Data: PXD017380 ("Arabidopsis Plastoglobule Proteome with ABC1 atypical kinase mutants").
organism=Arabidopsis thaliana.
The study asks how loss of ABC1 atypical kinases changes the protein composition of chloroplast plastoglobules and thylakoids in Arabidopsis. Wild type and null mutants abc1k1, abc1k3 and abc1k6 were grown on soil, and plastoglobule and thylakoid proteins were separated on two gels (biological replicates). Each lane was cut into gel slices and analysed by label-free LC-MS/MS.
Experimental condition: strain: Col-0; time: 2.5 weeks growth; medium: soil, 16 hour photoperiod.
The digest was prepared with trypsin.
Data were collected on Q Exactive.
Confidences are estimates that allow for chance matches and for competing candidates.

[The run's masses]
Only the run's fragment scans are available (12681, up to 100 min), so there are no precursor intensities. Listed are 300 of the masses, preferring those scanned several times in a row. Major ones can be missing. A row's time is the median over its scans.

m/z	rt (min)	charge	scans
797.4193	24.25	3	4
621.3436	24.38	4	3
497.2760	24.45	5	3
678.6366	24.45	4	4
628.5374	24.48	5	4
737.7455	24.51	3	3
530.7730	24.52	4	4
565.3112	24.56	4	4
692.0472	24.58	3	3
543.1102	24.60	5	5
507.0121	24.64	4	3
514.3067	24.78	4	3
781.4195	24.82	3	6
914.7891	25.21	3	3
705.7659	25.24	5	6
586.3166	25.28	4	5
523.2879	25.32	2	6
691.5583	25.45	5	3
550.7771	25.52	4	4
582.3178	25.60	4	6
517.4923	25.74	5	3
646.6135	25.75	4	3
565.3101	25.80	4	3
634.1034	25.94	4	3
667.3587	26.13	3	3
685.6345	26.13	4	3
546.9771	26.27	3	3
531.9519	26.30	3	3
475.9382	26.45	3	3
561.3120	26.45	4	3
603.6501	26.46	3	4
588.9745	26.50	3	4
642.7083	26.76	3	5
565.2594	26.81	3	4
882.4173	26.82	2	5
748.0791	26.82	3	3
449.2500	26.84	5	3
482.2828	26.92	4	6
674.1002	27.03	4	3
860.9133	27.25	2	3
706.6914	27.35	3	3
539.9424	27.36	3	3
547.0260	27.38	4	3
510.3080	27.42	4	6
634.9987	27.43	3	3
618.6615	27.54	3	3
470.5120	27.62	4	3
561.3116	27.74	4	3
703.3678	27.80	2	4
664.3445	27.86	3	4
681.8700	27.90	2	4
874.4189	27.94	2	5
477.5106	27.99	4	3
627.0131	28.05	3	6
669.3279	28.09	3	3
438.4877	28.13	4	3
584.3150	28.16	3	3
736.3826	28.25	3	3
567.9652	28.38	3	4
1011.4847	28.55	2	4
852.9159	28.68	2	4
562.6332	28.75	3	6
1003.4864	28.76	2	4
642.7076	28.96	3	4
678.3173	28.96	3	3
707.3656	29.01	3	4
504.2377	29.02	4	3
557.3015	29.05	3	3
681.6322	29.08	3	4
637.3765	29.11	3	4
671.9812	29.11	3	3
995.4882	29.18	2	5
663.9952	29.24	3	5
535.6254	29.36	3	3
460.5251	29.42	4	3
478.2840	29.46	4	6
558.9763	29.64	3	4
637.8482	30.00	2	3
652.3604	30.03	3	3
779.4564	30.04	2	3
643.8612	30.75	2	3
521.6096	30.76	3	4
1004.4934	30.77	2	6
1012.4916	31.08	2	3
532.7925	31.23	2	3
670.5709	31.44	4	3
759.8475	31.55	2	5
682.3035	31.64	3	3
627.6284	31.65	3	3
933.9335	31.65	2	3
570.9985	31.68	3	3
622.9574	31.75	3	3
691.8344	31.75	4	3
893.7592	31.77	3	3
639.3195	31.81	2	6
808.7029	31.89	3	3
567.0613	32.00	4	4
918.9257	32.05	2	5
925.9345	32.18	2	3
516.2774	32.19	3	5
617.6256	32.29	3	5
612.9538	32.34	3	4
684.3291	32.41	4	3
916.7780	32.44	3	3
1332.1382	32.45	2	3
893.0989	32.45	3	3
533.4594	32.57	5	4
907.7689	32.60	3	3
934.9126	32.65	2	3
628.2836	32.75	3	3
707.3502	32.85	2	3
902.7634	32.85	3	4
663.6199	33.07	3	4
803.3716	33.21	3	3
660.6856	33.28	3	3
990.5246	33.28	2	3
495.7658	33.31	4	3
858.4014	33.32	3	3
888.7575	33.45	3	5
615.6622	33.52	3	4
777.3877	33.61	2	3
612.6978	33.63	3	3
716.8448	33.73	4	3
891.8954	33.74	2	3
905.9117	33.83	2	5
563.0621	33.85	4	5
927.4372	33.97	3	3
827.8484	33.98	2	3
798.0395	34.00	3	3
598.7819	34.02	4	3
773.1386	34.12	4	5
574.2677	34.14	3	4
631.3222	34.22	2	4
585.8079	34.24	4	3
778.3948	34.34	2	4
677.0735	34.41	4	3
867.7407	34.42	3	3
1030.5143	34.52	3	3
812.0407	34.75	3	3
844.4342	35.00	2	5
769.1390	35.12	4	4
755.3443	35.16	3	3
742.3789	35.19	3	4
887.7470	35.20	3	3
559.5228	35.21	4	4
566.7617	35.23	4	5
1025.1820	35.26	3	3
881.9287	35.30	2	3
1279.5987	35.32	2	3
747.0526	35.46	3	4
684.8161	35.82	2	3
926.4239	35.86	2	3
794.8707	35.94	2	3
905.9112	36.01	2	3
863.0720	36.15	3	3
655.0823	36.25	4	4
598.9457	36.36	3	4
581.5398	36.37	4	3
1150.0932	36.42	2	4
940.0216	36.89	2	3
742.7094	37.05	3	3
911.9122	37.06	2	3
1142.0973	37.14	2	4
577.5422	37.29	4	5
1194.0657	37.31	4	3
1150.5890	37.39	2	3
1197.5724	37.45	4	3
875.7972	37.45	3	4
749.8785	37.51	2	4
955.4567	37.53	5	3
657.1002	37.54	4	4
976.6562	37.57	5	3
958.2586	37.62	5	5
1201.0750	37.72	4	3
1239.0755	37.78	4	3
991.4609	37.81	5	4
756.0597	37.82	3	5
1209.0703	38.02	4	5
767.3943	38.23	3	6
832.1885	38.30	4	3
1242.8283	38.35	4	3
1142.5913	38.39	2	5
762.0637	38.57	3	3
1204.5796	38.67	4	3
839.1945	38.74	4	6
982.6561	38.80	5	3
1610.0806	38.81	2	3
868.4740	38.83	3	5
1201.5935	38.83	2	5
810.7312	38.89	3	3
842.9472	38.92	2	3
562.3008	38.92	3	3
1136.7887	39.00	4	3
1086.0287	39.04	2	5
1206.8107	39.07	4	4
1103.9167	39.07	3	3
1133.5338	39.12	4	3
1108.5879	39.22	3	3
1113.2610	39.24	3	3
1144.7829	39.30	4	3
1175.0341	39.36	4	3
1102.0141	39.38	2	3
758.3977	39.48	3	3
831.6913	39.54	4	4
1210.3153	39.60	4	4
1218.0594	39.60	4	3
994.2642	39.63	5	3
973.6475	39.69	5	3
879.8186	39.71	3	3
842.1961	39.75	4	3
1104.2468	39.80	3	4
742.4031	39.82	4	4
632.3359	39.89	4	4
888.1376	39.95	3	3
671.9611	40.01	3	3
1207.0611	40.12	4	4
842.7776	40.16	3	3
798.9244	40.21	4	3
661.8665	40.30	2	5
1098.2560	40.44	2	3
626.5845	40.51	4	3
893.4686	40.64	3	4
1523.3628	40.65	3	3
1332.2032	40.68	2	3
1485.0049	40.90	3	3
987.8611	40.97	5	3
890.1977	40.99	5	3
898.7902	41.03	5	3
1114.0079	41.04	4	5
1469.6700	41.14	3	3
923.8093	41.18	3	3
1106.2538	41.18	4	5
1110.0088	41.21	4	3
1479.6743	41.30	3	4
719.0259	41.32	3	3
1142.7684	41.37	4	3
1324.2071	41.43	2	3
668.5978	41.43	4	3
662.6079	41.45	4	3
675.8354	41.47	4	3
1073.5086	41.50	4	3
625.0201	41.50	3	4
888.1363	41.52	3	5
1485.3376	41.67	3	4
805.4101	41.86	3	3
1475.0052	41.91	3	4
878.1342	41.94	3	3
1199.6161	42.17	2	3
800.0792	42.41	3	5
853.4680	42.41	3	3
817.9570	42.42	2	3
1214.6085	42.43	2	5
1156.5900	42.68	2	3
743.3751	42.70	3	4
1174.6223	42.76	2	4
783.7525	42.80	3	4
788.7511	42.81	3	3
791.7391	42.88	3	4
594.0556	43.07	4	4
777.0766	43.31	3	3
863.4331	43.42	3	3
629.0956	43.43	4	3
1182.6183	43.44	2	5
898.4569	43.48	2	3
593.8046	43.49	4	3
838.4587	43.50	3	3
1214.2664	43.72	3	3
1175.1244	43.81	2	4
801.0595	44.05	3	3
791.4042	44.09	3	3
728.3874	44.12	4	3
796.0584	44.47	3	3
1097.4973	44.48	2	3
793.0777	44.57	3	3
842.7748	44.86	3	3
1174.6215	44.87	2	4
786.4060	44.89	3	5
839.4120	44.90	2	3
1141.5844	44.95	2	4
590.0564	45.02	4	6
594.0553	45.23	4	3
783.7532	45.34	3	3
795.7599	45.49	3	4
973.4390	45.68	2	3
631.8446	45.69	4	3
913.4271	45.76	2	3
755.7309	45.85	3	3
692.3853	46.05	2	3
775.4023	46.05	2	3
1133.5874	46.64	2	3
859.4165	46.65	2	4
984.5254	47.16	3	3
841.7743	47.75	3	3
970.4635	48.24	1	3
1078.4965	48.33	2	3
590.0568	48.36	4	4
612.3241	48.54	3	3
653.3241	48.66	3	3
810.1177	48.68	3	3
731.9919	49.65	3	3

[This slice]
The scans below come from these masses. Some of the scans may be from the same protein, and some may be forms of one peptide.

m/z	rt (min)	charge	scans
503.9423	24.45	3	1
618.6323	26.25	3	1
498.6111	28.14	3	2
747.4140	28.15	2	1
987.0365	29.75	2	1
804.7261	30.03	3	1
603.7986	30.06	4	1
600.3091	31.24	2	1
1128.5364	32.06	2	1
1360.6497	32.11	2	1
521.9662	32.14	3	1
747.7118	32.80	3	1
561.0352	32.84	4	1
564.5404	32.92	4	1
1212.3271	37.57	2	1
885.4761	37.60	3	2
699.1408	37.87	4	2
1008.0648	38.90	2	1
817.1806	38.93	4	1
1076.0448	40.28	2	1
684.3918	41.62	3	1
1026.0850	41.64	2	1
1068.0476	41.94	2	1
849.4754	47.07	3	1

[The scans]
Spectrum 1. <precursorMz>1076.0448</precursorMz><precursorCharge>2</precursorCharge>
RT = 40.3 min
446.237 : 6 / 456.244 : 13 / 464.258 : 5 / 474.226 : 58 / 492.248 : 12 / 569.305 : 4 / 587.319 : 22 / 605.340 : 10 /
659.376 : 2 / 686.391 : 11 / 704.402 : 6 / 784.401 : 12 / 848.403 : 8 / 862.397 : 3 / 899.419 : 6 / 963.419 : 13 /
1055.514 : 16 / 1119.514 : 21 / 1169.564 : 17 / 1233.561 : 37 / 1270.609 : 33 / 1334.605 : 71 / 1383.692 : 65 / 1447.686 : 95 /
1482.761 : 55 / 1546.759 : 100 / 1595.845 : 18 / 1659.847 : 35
Annotated peaks: 474.226: y4, 587.319: y5 +L, 848.403: y7 +M(ox)N, 963.419: y8 +D, 1119.514: y10 +GV, 1233.561: y11 +N, 1334.605: y12 +T, 1447.686: y13 +L, 1546.759: y14 +V, 1659.847: y15 +I, 492.248: b5, 605.340: b6 +I, 704.402: b7 +V, 569.305: y5-H2O, 784.401: y7-CH4SO, 1055.514: y10-CH4SO, 1169.564: y11-CH4SO, 1270.609: y12-CH4SO, 1383.692: y13-CH4SO, 1482.761: y14-CH4SO, 1595.845: y15-CH4SO, 686.391: b7-H2O
Peptide: SFGSLIVLTNGVDM(ox)NLPSDR [secure, 99%]
Source protein: Plasma membrane fusion protein (At5g42765, F4K329)

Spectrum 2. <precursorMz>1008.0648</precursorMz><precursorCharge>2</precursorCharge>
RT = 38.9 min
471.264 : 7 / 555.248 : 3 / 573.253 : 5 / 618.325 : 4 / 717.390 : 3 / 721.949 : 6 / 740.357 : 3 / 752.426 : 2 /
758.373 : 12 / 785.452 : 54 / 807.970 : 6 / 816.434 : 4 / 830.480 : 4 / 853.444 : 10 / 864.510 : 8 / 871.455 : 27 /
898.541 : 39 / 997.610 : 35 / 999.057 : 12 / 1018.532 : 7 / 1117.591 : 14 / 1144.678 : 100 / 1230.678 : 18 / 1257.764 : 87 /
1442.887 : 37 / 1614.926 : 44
Annotated peaks: 785.452: y7, 898.541: y8 +L, 997.610: y9 +V, 1144.678: y10 +F, 1257.764: y11 +I, 1442.887: y13 +GK, 721.949: y13²⁺, 1614.926: y15 +GD, 807.970: y15²⁺, 864.510: y16²⁺ +I, 573.253: b6, 758.373: b8 +GK, 871.455: b9 +I, 1018.532: b10 +F, 1117.591: b11 +V, 1230.678: b12 +L, 555.248: b6-H2O, 740.357: b8-H2O, 853.444: b9-H2O, 999.057: p-H2O²⁺
Peptide: TGEIGDGKIFVLPVSDVIR [probable, 90%]
Source protein: Nitrogen regulatory protein P-II homolog (GLB1, Q9ZST4)

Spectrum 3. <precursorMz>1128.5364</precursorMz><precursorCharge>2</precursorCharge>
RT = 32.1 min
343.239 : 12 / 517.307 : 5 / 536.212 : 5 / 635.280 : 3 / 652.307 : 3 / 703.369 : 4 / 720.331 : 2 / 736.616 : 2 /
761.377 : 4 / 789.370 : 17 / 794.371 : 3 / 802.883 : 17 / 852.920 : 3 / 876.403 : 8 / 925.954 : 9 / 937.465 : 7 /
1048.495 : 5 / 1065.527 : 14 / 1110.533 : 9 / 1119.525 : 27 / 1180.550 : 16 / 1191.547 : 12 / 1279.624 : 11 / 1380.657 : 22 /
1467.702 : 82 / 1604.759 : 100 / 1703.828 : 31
Annotated peaks: 343.239: y3 +PVK, 703.369: y7, 937.465: y9 +FS, 1065.527: y10 +Q, 1180.550: y11 +D, 1279.624: y12 +V, 1380.657: y13 +T, 1467.702: y14 +S, 1604.759: y15 +H, 802.883: y15²⁺, 1703.828: y16 +V, 925.954: y17²⁺ +F, 652.307: b6, 789.370: b7 +H, 876.403: b8 +S, 1191.547: b11 +TVD, 1048.495: y10-NH3, 794.371: y15-NH3²⁺, 536.212: b5-NH3, 635.280: b6-NH3, 761.377: a7, 1119.525: p-H2O²⁺
Peptide: ANGYFVHSTVDQFSGESSPVK [secure, 99%]
Source protein: Peptidyl-prolyl cis-trans isomerase FKBP16-1, chloroplastic (FKBP16-1, Q944B0)

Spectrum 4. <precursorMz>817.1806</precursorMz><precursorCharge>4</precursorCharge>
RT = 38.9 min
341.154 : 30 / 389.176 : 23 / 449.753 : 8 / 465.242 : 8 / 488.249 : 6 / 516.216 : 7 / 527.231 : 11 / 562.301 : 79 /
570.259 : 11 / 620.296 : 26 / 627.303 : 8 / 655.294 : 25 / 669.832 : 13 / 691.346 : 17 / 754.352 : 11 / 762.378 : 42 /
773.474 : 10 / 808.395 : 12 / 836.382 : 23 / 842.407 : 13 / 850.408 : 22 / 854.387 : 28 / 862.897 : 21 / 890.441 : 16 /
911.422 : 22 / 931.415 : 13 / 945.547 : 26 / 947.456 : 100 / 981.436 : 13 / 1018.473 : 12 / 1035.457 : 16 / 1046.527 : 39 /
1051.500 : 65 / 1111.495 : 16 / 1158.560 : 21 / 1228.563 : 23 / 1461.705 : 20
Annotated peaks: none
Peptide: no reliable match

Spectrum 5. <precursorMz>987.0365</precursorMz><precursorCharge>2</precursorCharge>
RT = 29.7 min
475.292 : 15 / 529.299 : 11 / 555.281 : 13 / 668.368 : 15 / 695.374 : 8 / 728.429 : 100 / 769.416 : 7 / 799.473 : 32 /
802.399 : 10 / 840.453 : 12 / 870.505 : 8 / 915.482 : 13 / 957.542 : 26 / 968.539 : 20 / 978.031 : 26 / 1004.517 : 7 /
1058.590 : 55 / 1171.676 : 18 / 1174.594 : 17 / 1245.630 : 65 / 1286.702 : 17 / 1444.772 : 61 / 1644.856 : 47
Annotated peaks: 475.292: y4, 728.429: y7 +PGV, 799.473: y8 +A, 870.505: y9 +A, 957.542: y10 +S, 1058.590: y11 +T, 1171.676: y12 +I, 1286.702: y13 +D, 1444.772: y15 +GT, 1644.856: y17 +AE, 529.299: b5, 802.399: b8 +GTD, 915.482: b9 +I, 1174.594: b12 +TSA, 1245.630: b13 +A, 978.031: p-H2O²⁺
Peptide: SKLAEGTDITSAAPGVSLQK [secure, 99%]
Source protein: Peroxiredoxin-2F, mitochondrial (PRXIIF, Q9M7T0)

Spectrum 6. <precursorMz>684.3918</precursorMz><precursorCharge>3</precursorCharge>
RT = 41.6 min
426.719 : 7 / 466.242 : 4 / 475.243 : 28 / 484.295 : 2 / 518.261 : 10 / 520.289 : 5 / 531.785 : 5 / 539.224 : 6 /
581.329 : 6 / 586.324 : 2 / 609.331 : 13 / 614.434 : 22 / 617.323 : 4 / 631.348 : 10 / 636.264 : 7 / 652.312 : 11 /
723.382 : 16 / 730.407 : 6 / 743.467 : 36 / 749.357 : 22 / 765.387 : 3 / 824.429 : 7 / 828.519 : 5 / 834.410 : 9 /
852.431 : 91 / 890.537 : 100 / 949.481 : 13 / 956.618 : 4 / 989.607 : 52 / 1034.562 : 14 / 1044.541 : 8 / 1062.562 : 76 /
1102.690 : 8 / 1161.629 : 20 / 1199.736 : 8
Annotated peaks: 614.434: y5, 743.467: y6 +E, 890.537: y7 +F, 989.607: y8 +V, 1102.690: y9 +L, 1199.736: y10 +P, 609.331: b6, 723.382: b7 +N, 852.431: b8 +E, 426.719: b8²⁺, 949.481: b9 +P, 475.243: b9²⁺, 1062.562: b10 +L, 531.785: b10²⁺, 1161.629: b11 +V, 520.289: b5-H2O, 834.410: b8-H2O, 466.242: b9-H2O²⁺, 1044.541: b10-H2O, 824.429: a8, 1034.562: a10, 518.261: internal FEIQ, 586.324: internal PLVFE
Peptide: SLLSHANEPLVFEIQLLK [probable, 90%]
Source protein: Peptidyl-prolyl cis-trans isomerase FKBP16-1, chloroplastic (FKBP16-1, Q944B0)

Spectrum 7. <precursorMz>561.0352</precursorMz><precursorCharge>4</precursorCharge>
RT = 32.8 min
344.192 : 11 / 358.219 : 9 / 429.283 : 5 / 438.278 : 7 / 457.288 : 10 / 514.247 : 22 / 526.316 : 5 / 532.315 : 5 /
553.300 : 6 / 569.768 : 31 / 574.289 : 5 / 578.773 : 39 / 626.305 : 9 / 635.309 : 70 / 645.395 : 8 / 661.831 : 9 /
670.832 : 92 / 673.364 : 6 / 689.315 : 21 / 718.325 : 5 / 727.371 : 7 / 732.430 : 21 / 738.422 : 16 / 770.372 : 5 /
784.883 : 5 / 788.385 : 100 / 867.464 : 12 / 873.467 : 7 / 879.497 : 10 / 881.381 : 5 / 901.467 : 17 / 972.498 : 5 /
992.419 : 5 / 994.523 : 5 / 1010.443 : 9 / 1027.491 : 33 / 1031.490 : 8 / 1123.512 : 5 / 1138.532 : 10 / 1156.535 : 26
Annotated peaks: 438.278: y3 +KYK, 553.300: y4 +D, 738.422: y6 +GK, 867.464: y7 +E, 1027.491: y8 +C(cam), 514.247: y8²⁺, 1156.535: y9 +E, 578.773: y9²⁺, 635.309: y10²⁺ +L, 670.832: y11²⁺ +A, 727.371: y12²⁺ +I, 784.883: y13²⁺ +D, 344.192: b3 +VPF, 457.288: b4 +I, 673.364: b6 +SE, 788.385: b7 +D, 901.467: b8 +I, 972.498: b9 +A, 1010.443: y8-NH3, 1138.532: y9-H2O, 569.768: y9-H2O²⁺, 626.305: y10-H2O²⁺, 661.831: y11-H2O²⁺, 770.372: b7-H2O, 574.289: internal PFISE, 689.315: internal PFISED
Peptide: VPFISEDIALEC(cam)EGKDKYK [secure, 98%]
Source protein: Photosystem I reaction center subunit N, chloroplastic (PSAN, P49107)

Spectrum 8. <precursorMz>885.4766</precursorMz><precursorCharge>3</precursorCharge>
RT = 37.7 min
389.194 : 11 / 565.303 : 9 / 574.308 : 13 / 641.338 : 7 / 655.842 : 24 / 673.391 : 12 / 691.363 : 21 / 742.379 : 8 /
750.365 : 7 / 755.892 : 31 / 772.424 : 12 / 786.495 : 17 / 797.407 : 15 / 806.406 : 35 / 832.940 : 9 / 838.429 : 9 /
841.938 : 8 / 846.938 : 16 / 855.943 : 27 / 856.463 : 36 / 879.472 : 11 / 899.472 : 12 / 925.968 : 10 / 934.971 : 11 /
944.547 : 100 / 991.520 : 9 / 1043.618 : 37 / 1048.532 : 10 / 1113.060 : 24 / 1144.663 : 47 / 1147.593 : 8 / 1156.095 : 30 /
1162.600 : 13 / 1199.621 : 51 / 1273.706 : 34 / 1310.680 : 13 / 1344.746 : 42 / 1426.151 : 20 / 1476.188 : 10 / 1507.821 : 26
Annotated peaks: none
Peptide: unidentified

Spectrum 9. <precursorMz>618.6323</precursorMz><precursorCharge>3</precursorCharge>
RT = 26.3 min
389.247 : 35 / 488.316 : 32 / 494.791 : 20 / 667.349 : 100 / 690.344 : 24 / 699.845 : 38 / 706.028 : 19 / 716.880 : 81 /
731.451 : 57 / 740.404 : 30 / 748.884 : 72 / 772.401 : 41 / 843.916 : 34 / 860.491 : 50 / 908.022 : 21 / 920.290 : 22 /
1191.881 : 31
Annotated peaks: 389.247: y3 +TLR, 488.316: y4 +V, 731.451: y7 +GSV, 860.491: y8 +E, 494.791: y9²⁺ +K, 748.884: y13²⁺, 690.344: y12-H2O²⁺, 716.880: y13-CH4SO²⁺
Peptide: NDQVDM(ox)M(ox)KEGSVVTLR [probable, 90%]
Source protein: Nucleic acid-binding, OB-fold-like protein (At1g10590, Q9XIJ0)

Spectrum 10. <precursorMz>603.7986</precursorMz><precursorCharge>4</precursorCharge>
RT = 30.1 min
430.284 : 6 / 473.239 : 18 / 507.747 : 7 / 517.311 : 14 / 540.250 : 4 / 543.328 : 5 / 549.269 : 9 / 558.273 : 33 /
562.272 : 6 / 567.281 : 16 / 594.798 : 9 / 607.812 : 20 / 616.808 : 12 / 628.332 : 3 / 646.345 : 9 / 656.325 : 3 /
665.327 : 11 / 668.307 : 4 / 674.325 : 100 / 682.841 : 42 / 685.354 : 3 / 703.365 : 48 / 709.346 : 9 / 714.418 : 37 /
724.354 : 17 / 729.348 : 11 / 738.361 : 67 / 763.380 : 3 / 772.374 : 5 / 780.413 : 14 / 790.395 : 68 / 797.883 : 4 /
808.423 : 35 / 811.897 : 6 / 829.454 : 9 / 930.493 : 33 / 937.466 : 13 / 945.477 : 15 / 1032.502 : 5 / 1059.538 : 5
Against scan 3, this peptide measures about 156.11 Da heavier. Recurring here: scan 3's y7 and y9. Moved by the same mass: that scan's b6 to 808.423 (b7 here), b7 to 945.477 (b8 here), b8 to 1032.502 (b9 here).
Annotated peaks: 646.345: y6, 703.365: y7 +G, 790.395: y8 +S, 937.466: y9 +F, 562.272: b5, 709.346: b6 +F, 808.423: b7 +V, 945.477: b8 +H, 473.239: b8²⁺, 1032.502: b9 +S, 567.281: b10²⁺ +T, 616.808: b11²⁺ +V, 674.325: b12²⁺ +D, 738.361: b13²⁺ +Q, 811.897: b14²⁺ +F, 628.332: y6-H2O, 685.354: y7-H2O, 772.374: y8-H2O, 507.747: b9-H2O²⁺, 558.273: b10-H2O²⁺, 607.812: b11-H2O²⁺, 665.327: b12-H2O²⁺, 729.348: b13-H2O²⁺, 780.413: a7
Peptide: RANGYFVHSTVDQFSGESSPVK [secure, 99%]
Source protein: Peptidyl-prolyl cis-trans isomerase FKBP16-1, chloroplastic (FKBP16-1, Q944B0)

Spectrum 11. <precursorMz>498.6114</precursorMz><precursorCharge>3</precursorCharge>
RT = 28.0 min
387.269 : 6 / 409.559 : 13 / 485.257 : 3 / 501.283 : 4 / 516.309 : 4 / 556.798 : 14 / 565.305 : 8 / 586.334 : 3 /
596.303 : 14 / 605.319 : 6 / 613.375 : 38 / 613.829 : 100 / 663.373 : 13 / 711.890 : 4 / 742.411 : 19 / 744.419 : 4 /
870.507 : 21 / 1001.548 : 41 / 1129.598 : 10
Annotated peaks: 387.269: y3 +VIR, 516.309: y4 +E, 613.375: y5 +P, 742.411: y6 +E, 870.507: y7 +K, 1001.548: y8 +M, 501.283: y8²⁺, 1129.598: y9 +Q, 565.305: y9²⁺, 613.829: y10²⁺ +P, 409.559: y10³⁺, 663.373: y11²⁺ +V, 711.890: y12²⁺ +P, 556.798: y9-NH3²⁺, 605.319: y10-NH3²⁺, 485.257: internal PQMK
Peptide: APVPQMKEPEVIR [secure, 99%]
Source protein: Peptidyl-prolyl cis-trans isomerase FKBP16-1, chloroplastic (FKBP16-1, Q944B0)

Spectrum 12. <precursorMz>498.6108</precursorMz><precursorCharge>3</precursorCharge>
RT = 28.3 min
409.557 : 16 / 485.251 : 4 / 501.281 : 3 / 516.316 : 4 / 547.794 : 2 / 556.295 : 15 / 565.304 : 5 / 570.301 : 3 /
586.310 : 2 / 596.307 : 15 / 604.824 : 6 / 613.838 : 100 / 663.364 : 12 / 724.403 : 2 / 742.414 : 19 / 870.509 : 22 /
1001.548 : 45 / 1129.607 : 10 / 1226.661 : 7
The same precursor as scan 11 and at about the same time. The peaks in common include scan 11's y7, y8, y8²⁺, y9, y9²⁺, y10²⁺, y10³⁺ and y11²⁺.
Annotated peaks: 516.316: y4, 742.414: y6 +EP, 870.509: y7 +K, 1001.548: y8 +M, 501.281: y8²⁺, 1129.607: y9 +Q, 565.304: y9²⁺, 1226.661: y10 +P, 613.838: y10²⁺, 409.557: y10³⁺, 663.364: y11²⁺ +V, 724.403: y6-H2O, 556.295: y9-H2O²⁺, 604.824: y10-H2O²⁺
Peptide: APVPQMKEPEVIR [secure, 99%]
Source protein: Peptidyl-prolyl cis-trans isomerase FKBP16-1, chloroplastic (FKBP16-1, Q944B0)

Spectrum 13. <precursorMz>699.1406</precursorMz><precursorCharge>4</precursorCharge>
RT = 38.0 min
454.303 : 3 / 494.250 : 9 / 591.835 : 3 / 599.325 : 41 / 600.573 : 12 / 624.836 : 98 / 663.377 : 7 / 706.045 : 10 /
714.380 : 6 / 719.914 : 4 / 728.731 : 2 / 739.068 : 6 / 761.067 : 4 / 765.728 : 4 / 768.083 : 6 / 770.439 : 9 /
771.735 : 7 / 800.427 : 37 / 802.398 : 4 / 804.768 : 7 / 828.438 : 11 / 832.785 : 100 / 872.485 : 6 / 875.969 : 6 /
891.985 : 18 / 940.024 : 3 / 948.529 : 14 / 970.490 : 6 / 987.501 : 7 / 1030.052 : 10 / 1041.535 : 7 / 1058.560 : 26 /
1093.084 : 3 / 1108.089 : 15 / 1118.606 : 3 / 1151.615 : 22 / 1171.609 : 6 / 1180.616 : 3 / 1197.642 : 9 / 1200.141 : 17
Annotated peaks: 987.501: y8, 494.250: y8²⁺, 1197.642: y10 +PI, 599.325: y10²⁺, 663.377: y11²⁺ +K, 719.914: y12²⁺ +L, 770.439: y13²⁺ +T, 891.985: y15²⁺ +NE, 948.529: y16²⁺ +I, 1030.052: y17²⁺ +Y, 1058.560: y18²⁺ +G, 706.045: y18³⁺, 1108.089: y19²⁺ +V, 739.068: y19³⁺, 1151.615: y20²⁺ +S, 768.083: y20³⁺, 1200.141: y21²⁺ +P, 800.427: y21³⁺, 832.785: y22³⁺ +P, 624.836: y22⁴⁺, 970.490: y8-NH3, 1180.616: y10-NH3
Peptide: ALIPPSVGYINETLKPIPEEFGPRR [secure, 99%]
Source protein: Peptidyl-prolyl cis-trans isomerase FKBP16-1, chloroplastic (FKBP16-1, Q944B0)

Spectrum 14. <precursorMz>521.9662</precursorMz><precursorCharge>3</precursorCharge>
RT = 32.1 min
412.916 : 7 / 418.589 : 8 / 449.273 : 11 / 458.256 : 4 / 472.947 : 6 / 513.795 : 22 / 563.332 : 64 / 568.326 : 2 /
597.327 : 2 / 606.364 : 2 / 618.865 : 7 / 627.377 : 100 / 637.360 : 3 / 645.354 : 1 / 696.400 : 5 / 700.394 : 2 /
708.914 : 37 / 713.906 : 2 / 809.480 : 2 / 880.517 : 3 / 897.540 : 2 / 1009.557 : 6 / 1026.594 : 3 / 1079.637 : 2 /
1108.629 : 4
Annotated peaks: 458.256: y3 +PWR, 897.540: y7, 449.273: y7²⁺, 1026.594: y8 +E, 513.795: y8²⁺, 563.332: y9²⁺ +V, 627.377: y10²⁺ +K, 418.589: y10³⁺, 708.914: y11²⁺ +Y, 597.327: y4-NH3, 696.400: y5-NH3, 809.480: y6-NH3, 880.517: y7-NH3, 1009.557: y8-NH3, 1108.629: y9-NH3, 618.865: y10-NH3²⁺, 700.394: y11-NH3²⁺
Peptide: FYKVEAIVRPWR [secure, 99%]
Source protein: Nitrogen regulatory protein P-II homolog (GLB1, Q9ZST4)

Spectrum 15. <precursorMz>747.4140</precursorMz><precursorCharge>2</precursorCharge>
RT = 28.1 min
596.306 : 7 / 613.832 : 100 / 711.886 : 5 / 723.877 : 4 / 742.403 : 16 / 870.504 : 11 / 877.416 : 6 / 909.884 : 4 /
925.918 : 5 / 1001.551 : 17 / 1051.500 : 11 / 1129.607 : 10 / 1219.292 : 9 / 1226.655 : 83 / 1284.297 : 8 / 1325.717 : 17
The same neutral mass as scan 11, in a different charge state and at about the same time. Shared peaks include scan 11's y6, y7, y8, y9, y10²⁺ and y12²⁺.
Annotated peaks: 742.403: y6, 870.504: y7 +K, 1001.551: y8 +M, 1129.607: y9 +Q, 1226.655: y10 +P, 613.832: y10²⁺, 1325.717: y11 +V, 711.886: y12²⁺ +P
Peptide: APVPQMKEPEVIR [secure, 99%]
Source protein: Peptidyl-prolyl cis-trans isomerase FKBP16-1, chloroplastic (FKBP16-1, Q944B0)

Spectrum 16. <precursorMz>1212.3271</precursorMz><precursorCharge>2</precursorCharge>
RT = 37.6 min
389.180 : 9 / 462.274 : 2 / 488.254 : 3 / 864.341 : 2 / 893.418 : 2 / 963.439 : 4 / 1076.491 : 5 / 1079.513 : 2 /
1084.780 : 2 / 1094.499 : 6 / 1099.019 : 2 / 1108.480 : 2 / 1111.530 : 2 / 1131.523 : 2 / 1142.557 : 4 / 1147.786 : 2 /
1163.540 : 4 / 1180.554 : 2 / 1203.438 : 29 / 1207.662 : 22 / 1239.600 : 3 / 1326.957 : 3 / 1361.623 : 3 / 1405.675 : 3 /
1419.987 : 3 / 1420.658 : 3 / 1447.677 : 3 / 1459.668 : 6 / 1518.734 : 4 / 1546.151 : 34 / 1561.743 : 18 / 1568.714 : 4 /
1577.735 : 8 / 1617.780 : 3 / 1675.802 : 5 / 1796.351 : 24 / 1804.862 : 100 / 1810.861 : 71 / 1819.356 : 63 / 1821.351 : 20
Annotated peaks: none
Peptide: no reliable match

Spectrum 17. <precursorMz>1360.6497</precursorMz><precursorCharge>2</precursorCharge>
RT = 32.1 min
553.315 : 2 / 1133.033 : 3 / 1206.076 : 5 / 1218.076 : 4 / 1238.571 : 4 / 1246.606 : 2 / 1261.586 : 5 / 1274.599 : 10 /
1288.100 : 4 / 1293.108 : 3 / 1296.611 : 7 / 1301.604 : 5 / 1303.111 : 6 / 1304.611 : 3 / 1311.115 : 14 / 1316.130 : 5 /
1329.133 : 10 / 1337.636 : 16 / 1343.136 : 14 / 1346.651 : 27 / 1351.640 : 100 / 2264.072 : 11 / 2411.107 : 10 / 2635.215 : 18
Annotated peaks: none
Peptide: none found

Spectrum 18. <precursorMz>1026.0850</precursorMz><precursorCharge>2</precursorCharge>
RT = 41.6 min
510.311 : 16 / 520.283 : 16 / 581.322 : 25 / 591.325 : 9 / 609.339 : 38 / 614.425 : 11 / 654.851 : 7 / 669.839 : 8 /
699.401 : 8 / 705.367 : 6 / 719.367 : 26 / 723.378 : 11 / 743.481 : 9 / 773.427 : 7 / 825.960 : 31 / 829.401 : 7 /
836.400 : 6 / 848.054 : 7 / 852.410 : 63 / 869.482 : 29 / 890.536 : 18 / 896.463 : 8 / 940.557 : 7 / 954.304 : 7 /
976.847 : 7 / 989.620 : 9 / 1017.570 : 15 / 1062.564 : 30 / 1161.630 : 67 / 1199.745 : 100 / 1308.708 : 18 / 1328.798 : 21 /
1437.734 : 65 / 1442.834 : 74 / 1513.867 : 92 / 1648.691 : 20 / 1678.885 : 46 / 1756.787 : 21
Same neutral mass as scan 6, in a different charge state and at about the same time. The peaks in common include scan 6's b6, b7, b10, b11, y5, y7, y8 and y10.
Annotated peaks: 614.425: y5, 890.536: y7 +FE, 989.620: y8 +V, 1199.745: y10 +PL, 1328.798: y11 +E, 1442.834: y12 +N, 1513.867: y13 +A, 825.960: y14²⁺ +H, 869.482: y15²⁺ +S, 609.339: b6, 723.378: b7 +N, 852.410: b8 +E, 1062.564: b10 +PL, 1161.630: b11 +V, 581.322: b11²⁺, 1308.708: b12 +F, 654.851: b12²⁺, 1437.734: b13 +E, 719.367: b13²⁺, 1678.885: b15 +IQ, 520.283: b5-H2O, 591.325: b6-H2O, 705.367: b7-H2O, 1017.570: p-NH3²⁺
Peptide: SLLSHANEPLVFEIQLLK [secure, 99%]
Source protein: Peptidyl-prolyl cis-trans isomerase FKBP16-1, chloroplastic (FKBP16-1, Q944B0)

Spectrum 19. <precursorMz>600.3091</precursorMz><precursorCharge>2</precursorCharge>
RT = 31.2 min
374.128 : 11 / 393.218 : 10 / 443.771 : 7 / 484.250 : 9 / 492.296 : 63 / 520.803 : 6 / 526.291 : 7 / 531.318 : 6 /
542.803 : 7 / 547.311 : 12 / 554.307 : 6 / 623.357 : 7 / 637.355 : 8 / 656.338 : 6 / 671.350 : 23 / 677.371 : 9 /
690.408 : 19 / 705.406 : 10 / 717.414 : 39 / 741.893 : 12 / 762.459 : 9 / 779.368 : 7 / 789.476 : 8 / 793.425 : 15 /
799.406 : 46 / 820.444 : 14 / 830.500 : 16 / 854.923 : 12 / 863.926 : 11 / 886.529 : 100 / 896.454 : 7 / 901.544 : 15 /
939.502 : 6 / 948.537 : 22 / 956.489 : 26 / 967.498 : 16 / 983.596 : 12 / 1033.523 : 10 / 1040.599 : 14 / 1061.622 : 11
Annotated peaks: none
Peptide: no peptide assigned

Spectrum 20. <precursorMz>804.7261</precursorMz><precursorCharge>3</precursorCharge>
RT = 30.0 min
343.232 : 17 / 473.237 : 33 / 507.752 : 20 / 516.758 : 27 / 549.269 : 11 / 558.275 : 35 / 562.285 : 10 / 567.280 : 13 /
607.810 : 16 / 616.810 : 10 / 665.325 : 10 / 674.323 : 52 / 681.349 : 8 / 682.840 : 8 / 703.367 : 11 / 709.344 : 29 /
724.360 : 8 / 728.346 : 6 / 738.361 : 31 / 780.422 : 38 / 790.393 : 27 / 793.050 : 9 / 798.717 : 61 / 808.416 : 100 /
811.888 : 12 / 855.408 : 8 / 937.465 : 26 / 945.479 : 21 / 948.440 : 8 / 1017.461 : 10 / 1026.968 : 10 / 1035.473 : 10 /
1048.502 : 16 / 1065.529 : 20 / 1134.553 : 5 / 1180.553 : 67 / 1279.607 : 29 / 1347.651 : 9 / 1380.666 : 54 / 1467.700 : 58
The same neutral mass as scan 10, at another charge and at about the same time. The peaks in common include scan 10's b10²⁺, b11²⁺, b12²⁺, b13²⁺, b14²⁺, y7, y8 and y9.
Annotated peaks: 343.232: y3 +PVK, 703.367: y7, 790.393: y8 +S, 937.465: y9 +F, 1065.529: y10 +Q, 1180.553: y11 +D, 1279.607: y12 +V, 1380.666: y13 +T, 1467.700: y14 +S, 709.344: b6, 808.416: b7 +V, 945.479: b8 +H, 473.237: b8²⁺, 516.758: b9²⁺ +S, 567.280: b10²⁺ +T, 616.810: b11²⁺ +V, 1347.651: b12 +D, 674.323: b12²⁺, 738.361: b13²⁺ +Q, 811.888: b14²⁺ +F, 855.408: b15²⁺ +S, 948.440: b17²⁺ +GE, 1035.473: b19²⁺ +SS, 1048.502: y10-NH3, 507.752: b9-H2O²⁺, 558.275: b10-H2O²⁺, 607.810: b11-H2O²⁺, 665.325: b12-H2O²⁺, 1026.968: b19-NH3²⁺, 681.349: a6, 780.422: a7, 798.717: p-H2O³⁺
Peptide: RANGYFVHSTVDQFSGESSPVK [secure, 99%]
Source protein: Peptidyl-prolyl cis-trans isomerase FKBP16-1, chloroplastic (FKBP16-1, Q944B0)

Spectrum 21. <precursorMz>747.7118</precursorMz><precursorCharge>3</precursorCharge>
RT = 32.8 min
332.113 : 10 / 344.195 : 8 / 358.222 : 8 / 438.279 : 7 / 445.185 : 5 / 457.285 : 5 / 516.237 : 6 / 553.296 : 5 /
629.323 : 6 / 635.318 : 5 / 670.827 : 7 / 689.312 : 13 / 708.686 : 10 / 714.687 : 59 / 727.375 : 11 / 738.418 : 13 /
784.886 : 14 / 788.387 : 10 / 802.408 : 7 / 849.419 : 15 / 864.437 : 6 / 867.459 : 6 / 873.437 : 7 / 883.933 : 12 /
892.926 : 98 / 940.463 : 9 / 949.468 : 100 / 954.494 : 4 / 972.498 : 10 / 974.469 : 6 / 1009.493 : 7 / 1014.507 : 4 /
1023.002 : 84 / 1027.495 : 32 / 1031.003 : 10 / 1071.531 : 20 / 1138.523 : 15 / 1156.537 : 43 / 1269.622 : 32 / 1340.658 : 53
Same neutral mass as scan 7, at another charge and at about the same time. Shared peaks include scan 7's y6, y7, y8, y9, y10²⁺, y11²⁺, y12²⁺ and y13²⁺.
Annotated peaks: 438.279: y3 +KYK, 553.296: y4 +D, 738.418: y6 +GK, 867.459: y7 +E, 1027.495: y8 +C(cam), 1156.537: y9 +E, 1269.622: y10 +L, 635.318: y10²⁺, 1340.658: y11 +A, 670.827: y11²⁺, 727.375: y12²⁺ +I, 784.886: y13²⁺ +D, 849.419: y14²⁺ +E, 892.926: y15²⁺ +S, 949.468: y16²⁺ +I, 1023.002: y17²⁺ +F, 1071.531: y18²⁺ +P, 714.687: y18³⁺, 344.195: b3 +VPF, 457.285: b4 +I, 788.387: b7 +SED, 972.498: b9 +IA, 1009.493: y8-H2O, 1138.523: y9-H2O, 883.933: y15-H2O²⁺, 940.463: y16-H2O²⁺, 954.494: b9-H2O, 332.113: internal SED
Peptide: VPFISEDIALEC(cam)EGKDKYK [secure, 99%]
Source protein: Photosystem I reaction center subunit N, chloroplastic (PSAN, P49107)

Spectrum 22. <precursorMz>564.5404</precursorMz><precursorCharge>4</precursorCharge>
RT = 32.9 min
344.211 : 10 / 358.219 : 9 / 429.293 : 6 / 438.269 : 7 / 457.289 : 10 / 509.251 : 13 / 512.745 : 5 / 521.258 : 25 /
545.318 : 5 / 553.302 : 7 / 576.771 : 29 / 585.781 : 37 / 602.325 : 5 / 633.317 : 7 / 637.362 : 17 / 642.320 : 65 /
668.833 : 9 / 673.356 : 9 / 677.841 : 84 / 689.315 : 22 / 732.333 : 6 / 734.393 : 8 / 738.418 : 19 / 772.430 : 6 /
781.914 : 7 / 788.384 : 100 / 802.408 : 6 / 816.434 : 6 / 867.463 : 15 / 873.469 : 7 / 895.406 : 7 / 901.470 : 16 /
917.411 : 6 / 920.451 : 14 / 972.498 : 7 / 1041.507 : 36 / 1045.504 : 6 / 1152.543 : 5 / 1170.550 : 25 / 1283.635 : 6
Relative to scan 21, this peptide measures about 14.02 Da heavier. The peaks in common include scan 21's b4, b7, b9, y3, y4, y6 and y7. Shifted by that mass, divided by the ion's charge: that scan's y8 to 1041.507, y9 to 1170.550, y10 to 1283.635, y10²⁺ to 642.320, y11²⁺ to 677.841.
Annotated peaks: 438.269: y3 +KYK, 553.302: y4 +D, 738.418: y6 +GK, 867.463: y7 +E, 1041.507: y8 +C(pam), 521.258: y8²⁺, 1170.550: y9 +E, 585.781: y9²⁺, 1283.635: y10 +L, 642.320: y10²⁺, 677.841: y11²⁺ +A, 734.393: y12²⁺ +I, 457.289: b4, 673.356: b6 +SE, 788.384: b7 +D, 901.470: b8 +I, 972.498: b9 +A, 512.745: y8-NH3²⁺, 1152.543: y9-H2O, 576.771: y9-H2O²⁺, 633.317: y10-H2O²⁺, 668.833: y11-H2O²⁺, 873.469: a8, 689.315: internal PFISED
Peptide: VPFISEDIALEC(pam)EGKDKYK [probable, 90%]
Source protein: Photosystem I reaction center subunit N, chloroplastic (PSAN, P49107)

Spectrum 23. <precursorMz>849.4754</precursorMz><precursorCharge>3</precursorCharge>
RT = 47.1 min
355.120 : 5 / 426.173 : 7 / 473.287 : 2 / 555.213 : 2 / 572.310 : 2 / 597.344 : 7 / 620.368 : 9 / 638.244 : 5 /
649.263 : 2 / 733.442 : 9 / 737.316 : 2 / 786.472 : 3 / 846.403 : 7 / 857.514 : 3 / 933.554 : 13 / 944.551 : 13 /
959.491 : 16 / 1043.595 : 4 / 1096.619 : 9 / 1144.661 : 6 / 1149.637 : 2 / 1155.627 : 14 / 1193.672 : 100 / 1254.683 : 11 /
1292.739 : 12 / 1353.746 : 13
Annotated peaks: 473.287: y4, 733.442: y6 +LF, 933.554: y8 +SI, 1096.619: y9 +Y, 1193.672: y10 +P, 597.344: y10²⁺, 1292.739: y11 +V, 846.403: b8, 959.491: b9 +I, 1155.627: b11 +PV, 1254.683: b12 +V, 1353.746: b13 +V
Peptide: AKDMTALDIPVVVPYSILFNLAR [probable, 90%]
Source protein: Probable desiccation-related protein LEA14 (LEA14, O03983)

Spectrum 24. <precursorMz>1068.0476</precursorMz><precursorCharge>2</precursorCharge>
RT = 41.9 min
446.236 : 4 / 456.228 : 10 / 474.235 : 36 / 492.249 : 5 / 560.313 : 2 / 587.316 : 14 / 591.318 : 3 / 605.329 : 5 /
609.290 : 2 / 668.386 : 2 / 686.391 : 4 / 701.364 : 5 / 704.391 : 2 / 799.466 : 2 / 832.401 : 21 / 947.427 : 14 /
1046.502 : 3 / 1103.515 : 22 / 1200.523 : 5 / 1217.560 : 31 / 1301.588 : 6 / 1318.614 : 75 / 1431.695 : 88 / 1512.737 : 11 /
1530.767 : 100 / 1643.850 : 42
Compared with scan 1, the neutral mass is about 15.99 Da lighter. The peaks in common include that scan's b5, b6, b7, y4 and y5. Shifted by that mass: scan 1's y7 to 832.401, y8 to 947.427, y10 to 1103.515, y11 to 1217.560, y12 to 1318.614.
Annotated peaks: 474.235: y4, 587.316: y5 +L, 701.364: y6 +N, 832.401: y7 +M, 947.427: y8 +D, 1046.502: y9 +V, 1103.515: y10 +G, 1217.560: y11 +N, 609.290: y11²⁺, 1318.614: y12 +T, 1431.695: y13 +L, 1530.767: y14 +V, 1643.850: y15 +I, 492.249: b5, 605.329: b6 +I, 704.391: b7 +V, 456.228: y4-H2O, 1200.523: y11-NH3, 1301.588: y12-NH3, 1512.737: y14-H2O, 686.391: b7-H2O, 799.466: b8-H2O
Peptide: SFGSLIVLTNGVDMNLPSDR [secure, 99%]
Source protein: Plasma membrane fusion protein (At5g42765, F4K329)

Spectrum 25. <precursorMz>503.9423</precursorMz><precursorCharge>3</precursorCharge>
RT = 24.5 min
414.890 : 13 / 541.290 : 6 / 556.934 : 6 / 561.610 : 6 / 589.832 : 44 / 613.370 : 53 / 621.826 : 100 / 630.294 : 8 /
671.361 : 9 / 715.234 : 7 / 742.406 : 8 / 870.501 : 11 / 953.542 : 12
Against scan 15, this peptide measures about 15.99 Da heavier. Shared peaks include scan 15's y6 and y7. Shifted by that mass, divided by the ion's charge: that scan's y10²⁺ to 621.826.
Annotated peaks: 613.370: y5, 742.406: y6 +E, 870.501: y7 +K, 621.826: y10²⁺ +PQM(ox), 671.361: y11²⁺ +V, 953.542: y8-CH4SO, 589.832: y10-CH4SO²⁺
Peptide: APVPQM(ox)KEPEVIR [favoured, 80%] / APVP(ox)QMKEPEVIR [outside chance, 10%]
Source protein: Peptidyl-prolyl cis-trans isomerase FKBP16-1, chloroplastic (FKBP16-1, Q944B0)

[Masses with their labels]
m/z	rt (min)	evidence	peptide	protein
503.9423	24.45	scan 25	APVPQM(ox)KEPEVIR (site uncertain)	FKBP16-1
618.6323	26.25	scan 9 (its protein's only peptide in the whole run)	NDQVDM(ox)M(ox)KEGSVVTLR	Nucleic acid-binding, OB-fold-like protein (Q9XIJ0) (rests on one peptide)
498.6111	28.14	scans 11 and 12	APVPQMKEPEVIR	FKBP16-1
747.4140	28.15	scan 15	APVPQMKEPEVIR	FKBP16-1
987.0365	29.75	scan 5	SKLAEGTDITSAAPGVSLQK	PRXIIF
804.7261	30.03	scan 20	RANGYFVHSTVDQFSGESSPVK	FKBP16-1
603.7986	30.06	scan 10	RANGYFVHSTVDQFSGESSPVK	FKBP16-1
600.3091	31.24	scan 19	unlabelled	-
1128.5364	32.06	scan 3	ANGYFVHSTVDQFSGESSPVK	FKBP16-1
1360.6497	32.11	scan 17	unlabelled	-
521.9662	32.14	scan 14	FYKVEAIVRPWR	GLB1
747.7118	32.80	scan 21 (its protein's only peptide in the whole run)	VPFISEDIALEC(cam)EGKDKYK	PSAN (rests on one peptide)
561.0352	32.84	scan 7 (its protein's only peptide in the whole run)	VPFISEDIALEC(cam)EGKDKYK	PSAN (rests on one peptide)
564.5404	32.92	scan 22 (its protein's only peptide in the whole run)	VPFISEDIALEC(pam)EGKDKYK	PSAN (rests on one peptide)
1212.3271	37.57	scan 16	unlabelled	-
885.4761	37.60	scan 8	unlabelled	-
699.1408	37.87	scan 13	ALIPPSVGYINETLKPIPEEFGPRR	FKBP16-1
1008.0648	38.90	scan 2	TGEIGDGKIFVLPVSDVIR	GLB1
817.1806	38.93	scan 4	unlabelled	-
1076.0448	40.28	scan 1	SFGSLIVLTNGVDM(ox)NLPSDR	Plasma membrane fusion protein (F4K329)
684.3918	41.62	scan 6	SLLSHANEPLVFEIQLLK	FKBP16-1
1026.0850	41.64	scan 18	SLLSHANEPLVFEIQLLK	FKBP16-1
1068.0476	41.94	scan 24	SFGSLIVLTNGVDMNLPSDR	Plasma membrane fusion protein (F4K329)
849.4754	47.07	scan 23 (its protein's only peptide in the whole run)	AKDMTALDIPVVVPYSILFNLAR	LEA14 (rests on one peptide)

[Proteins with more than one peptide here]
- Scans 2 and 14: 2 peptides of Nitrogen regulatory protein P-II homolog (GLB1, Q9ZST4). These scans cover residues 74-85 and 157-175 of its 196 residues.
- Scans 3, 6, 10, 11, 12, 13, 15, 18, 20 and 25: 5 peptides of Peptidyl-prolyl cis-trans isomerase FKBP16-1, chloroplastic (FKBP16-1, Q944B0). These scans cover residues 68-80, 115-136 and 163-205 of its 207 residues.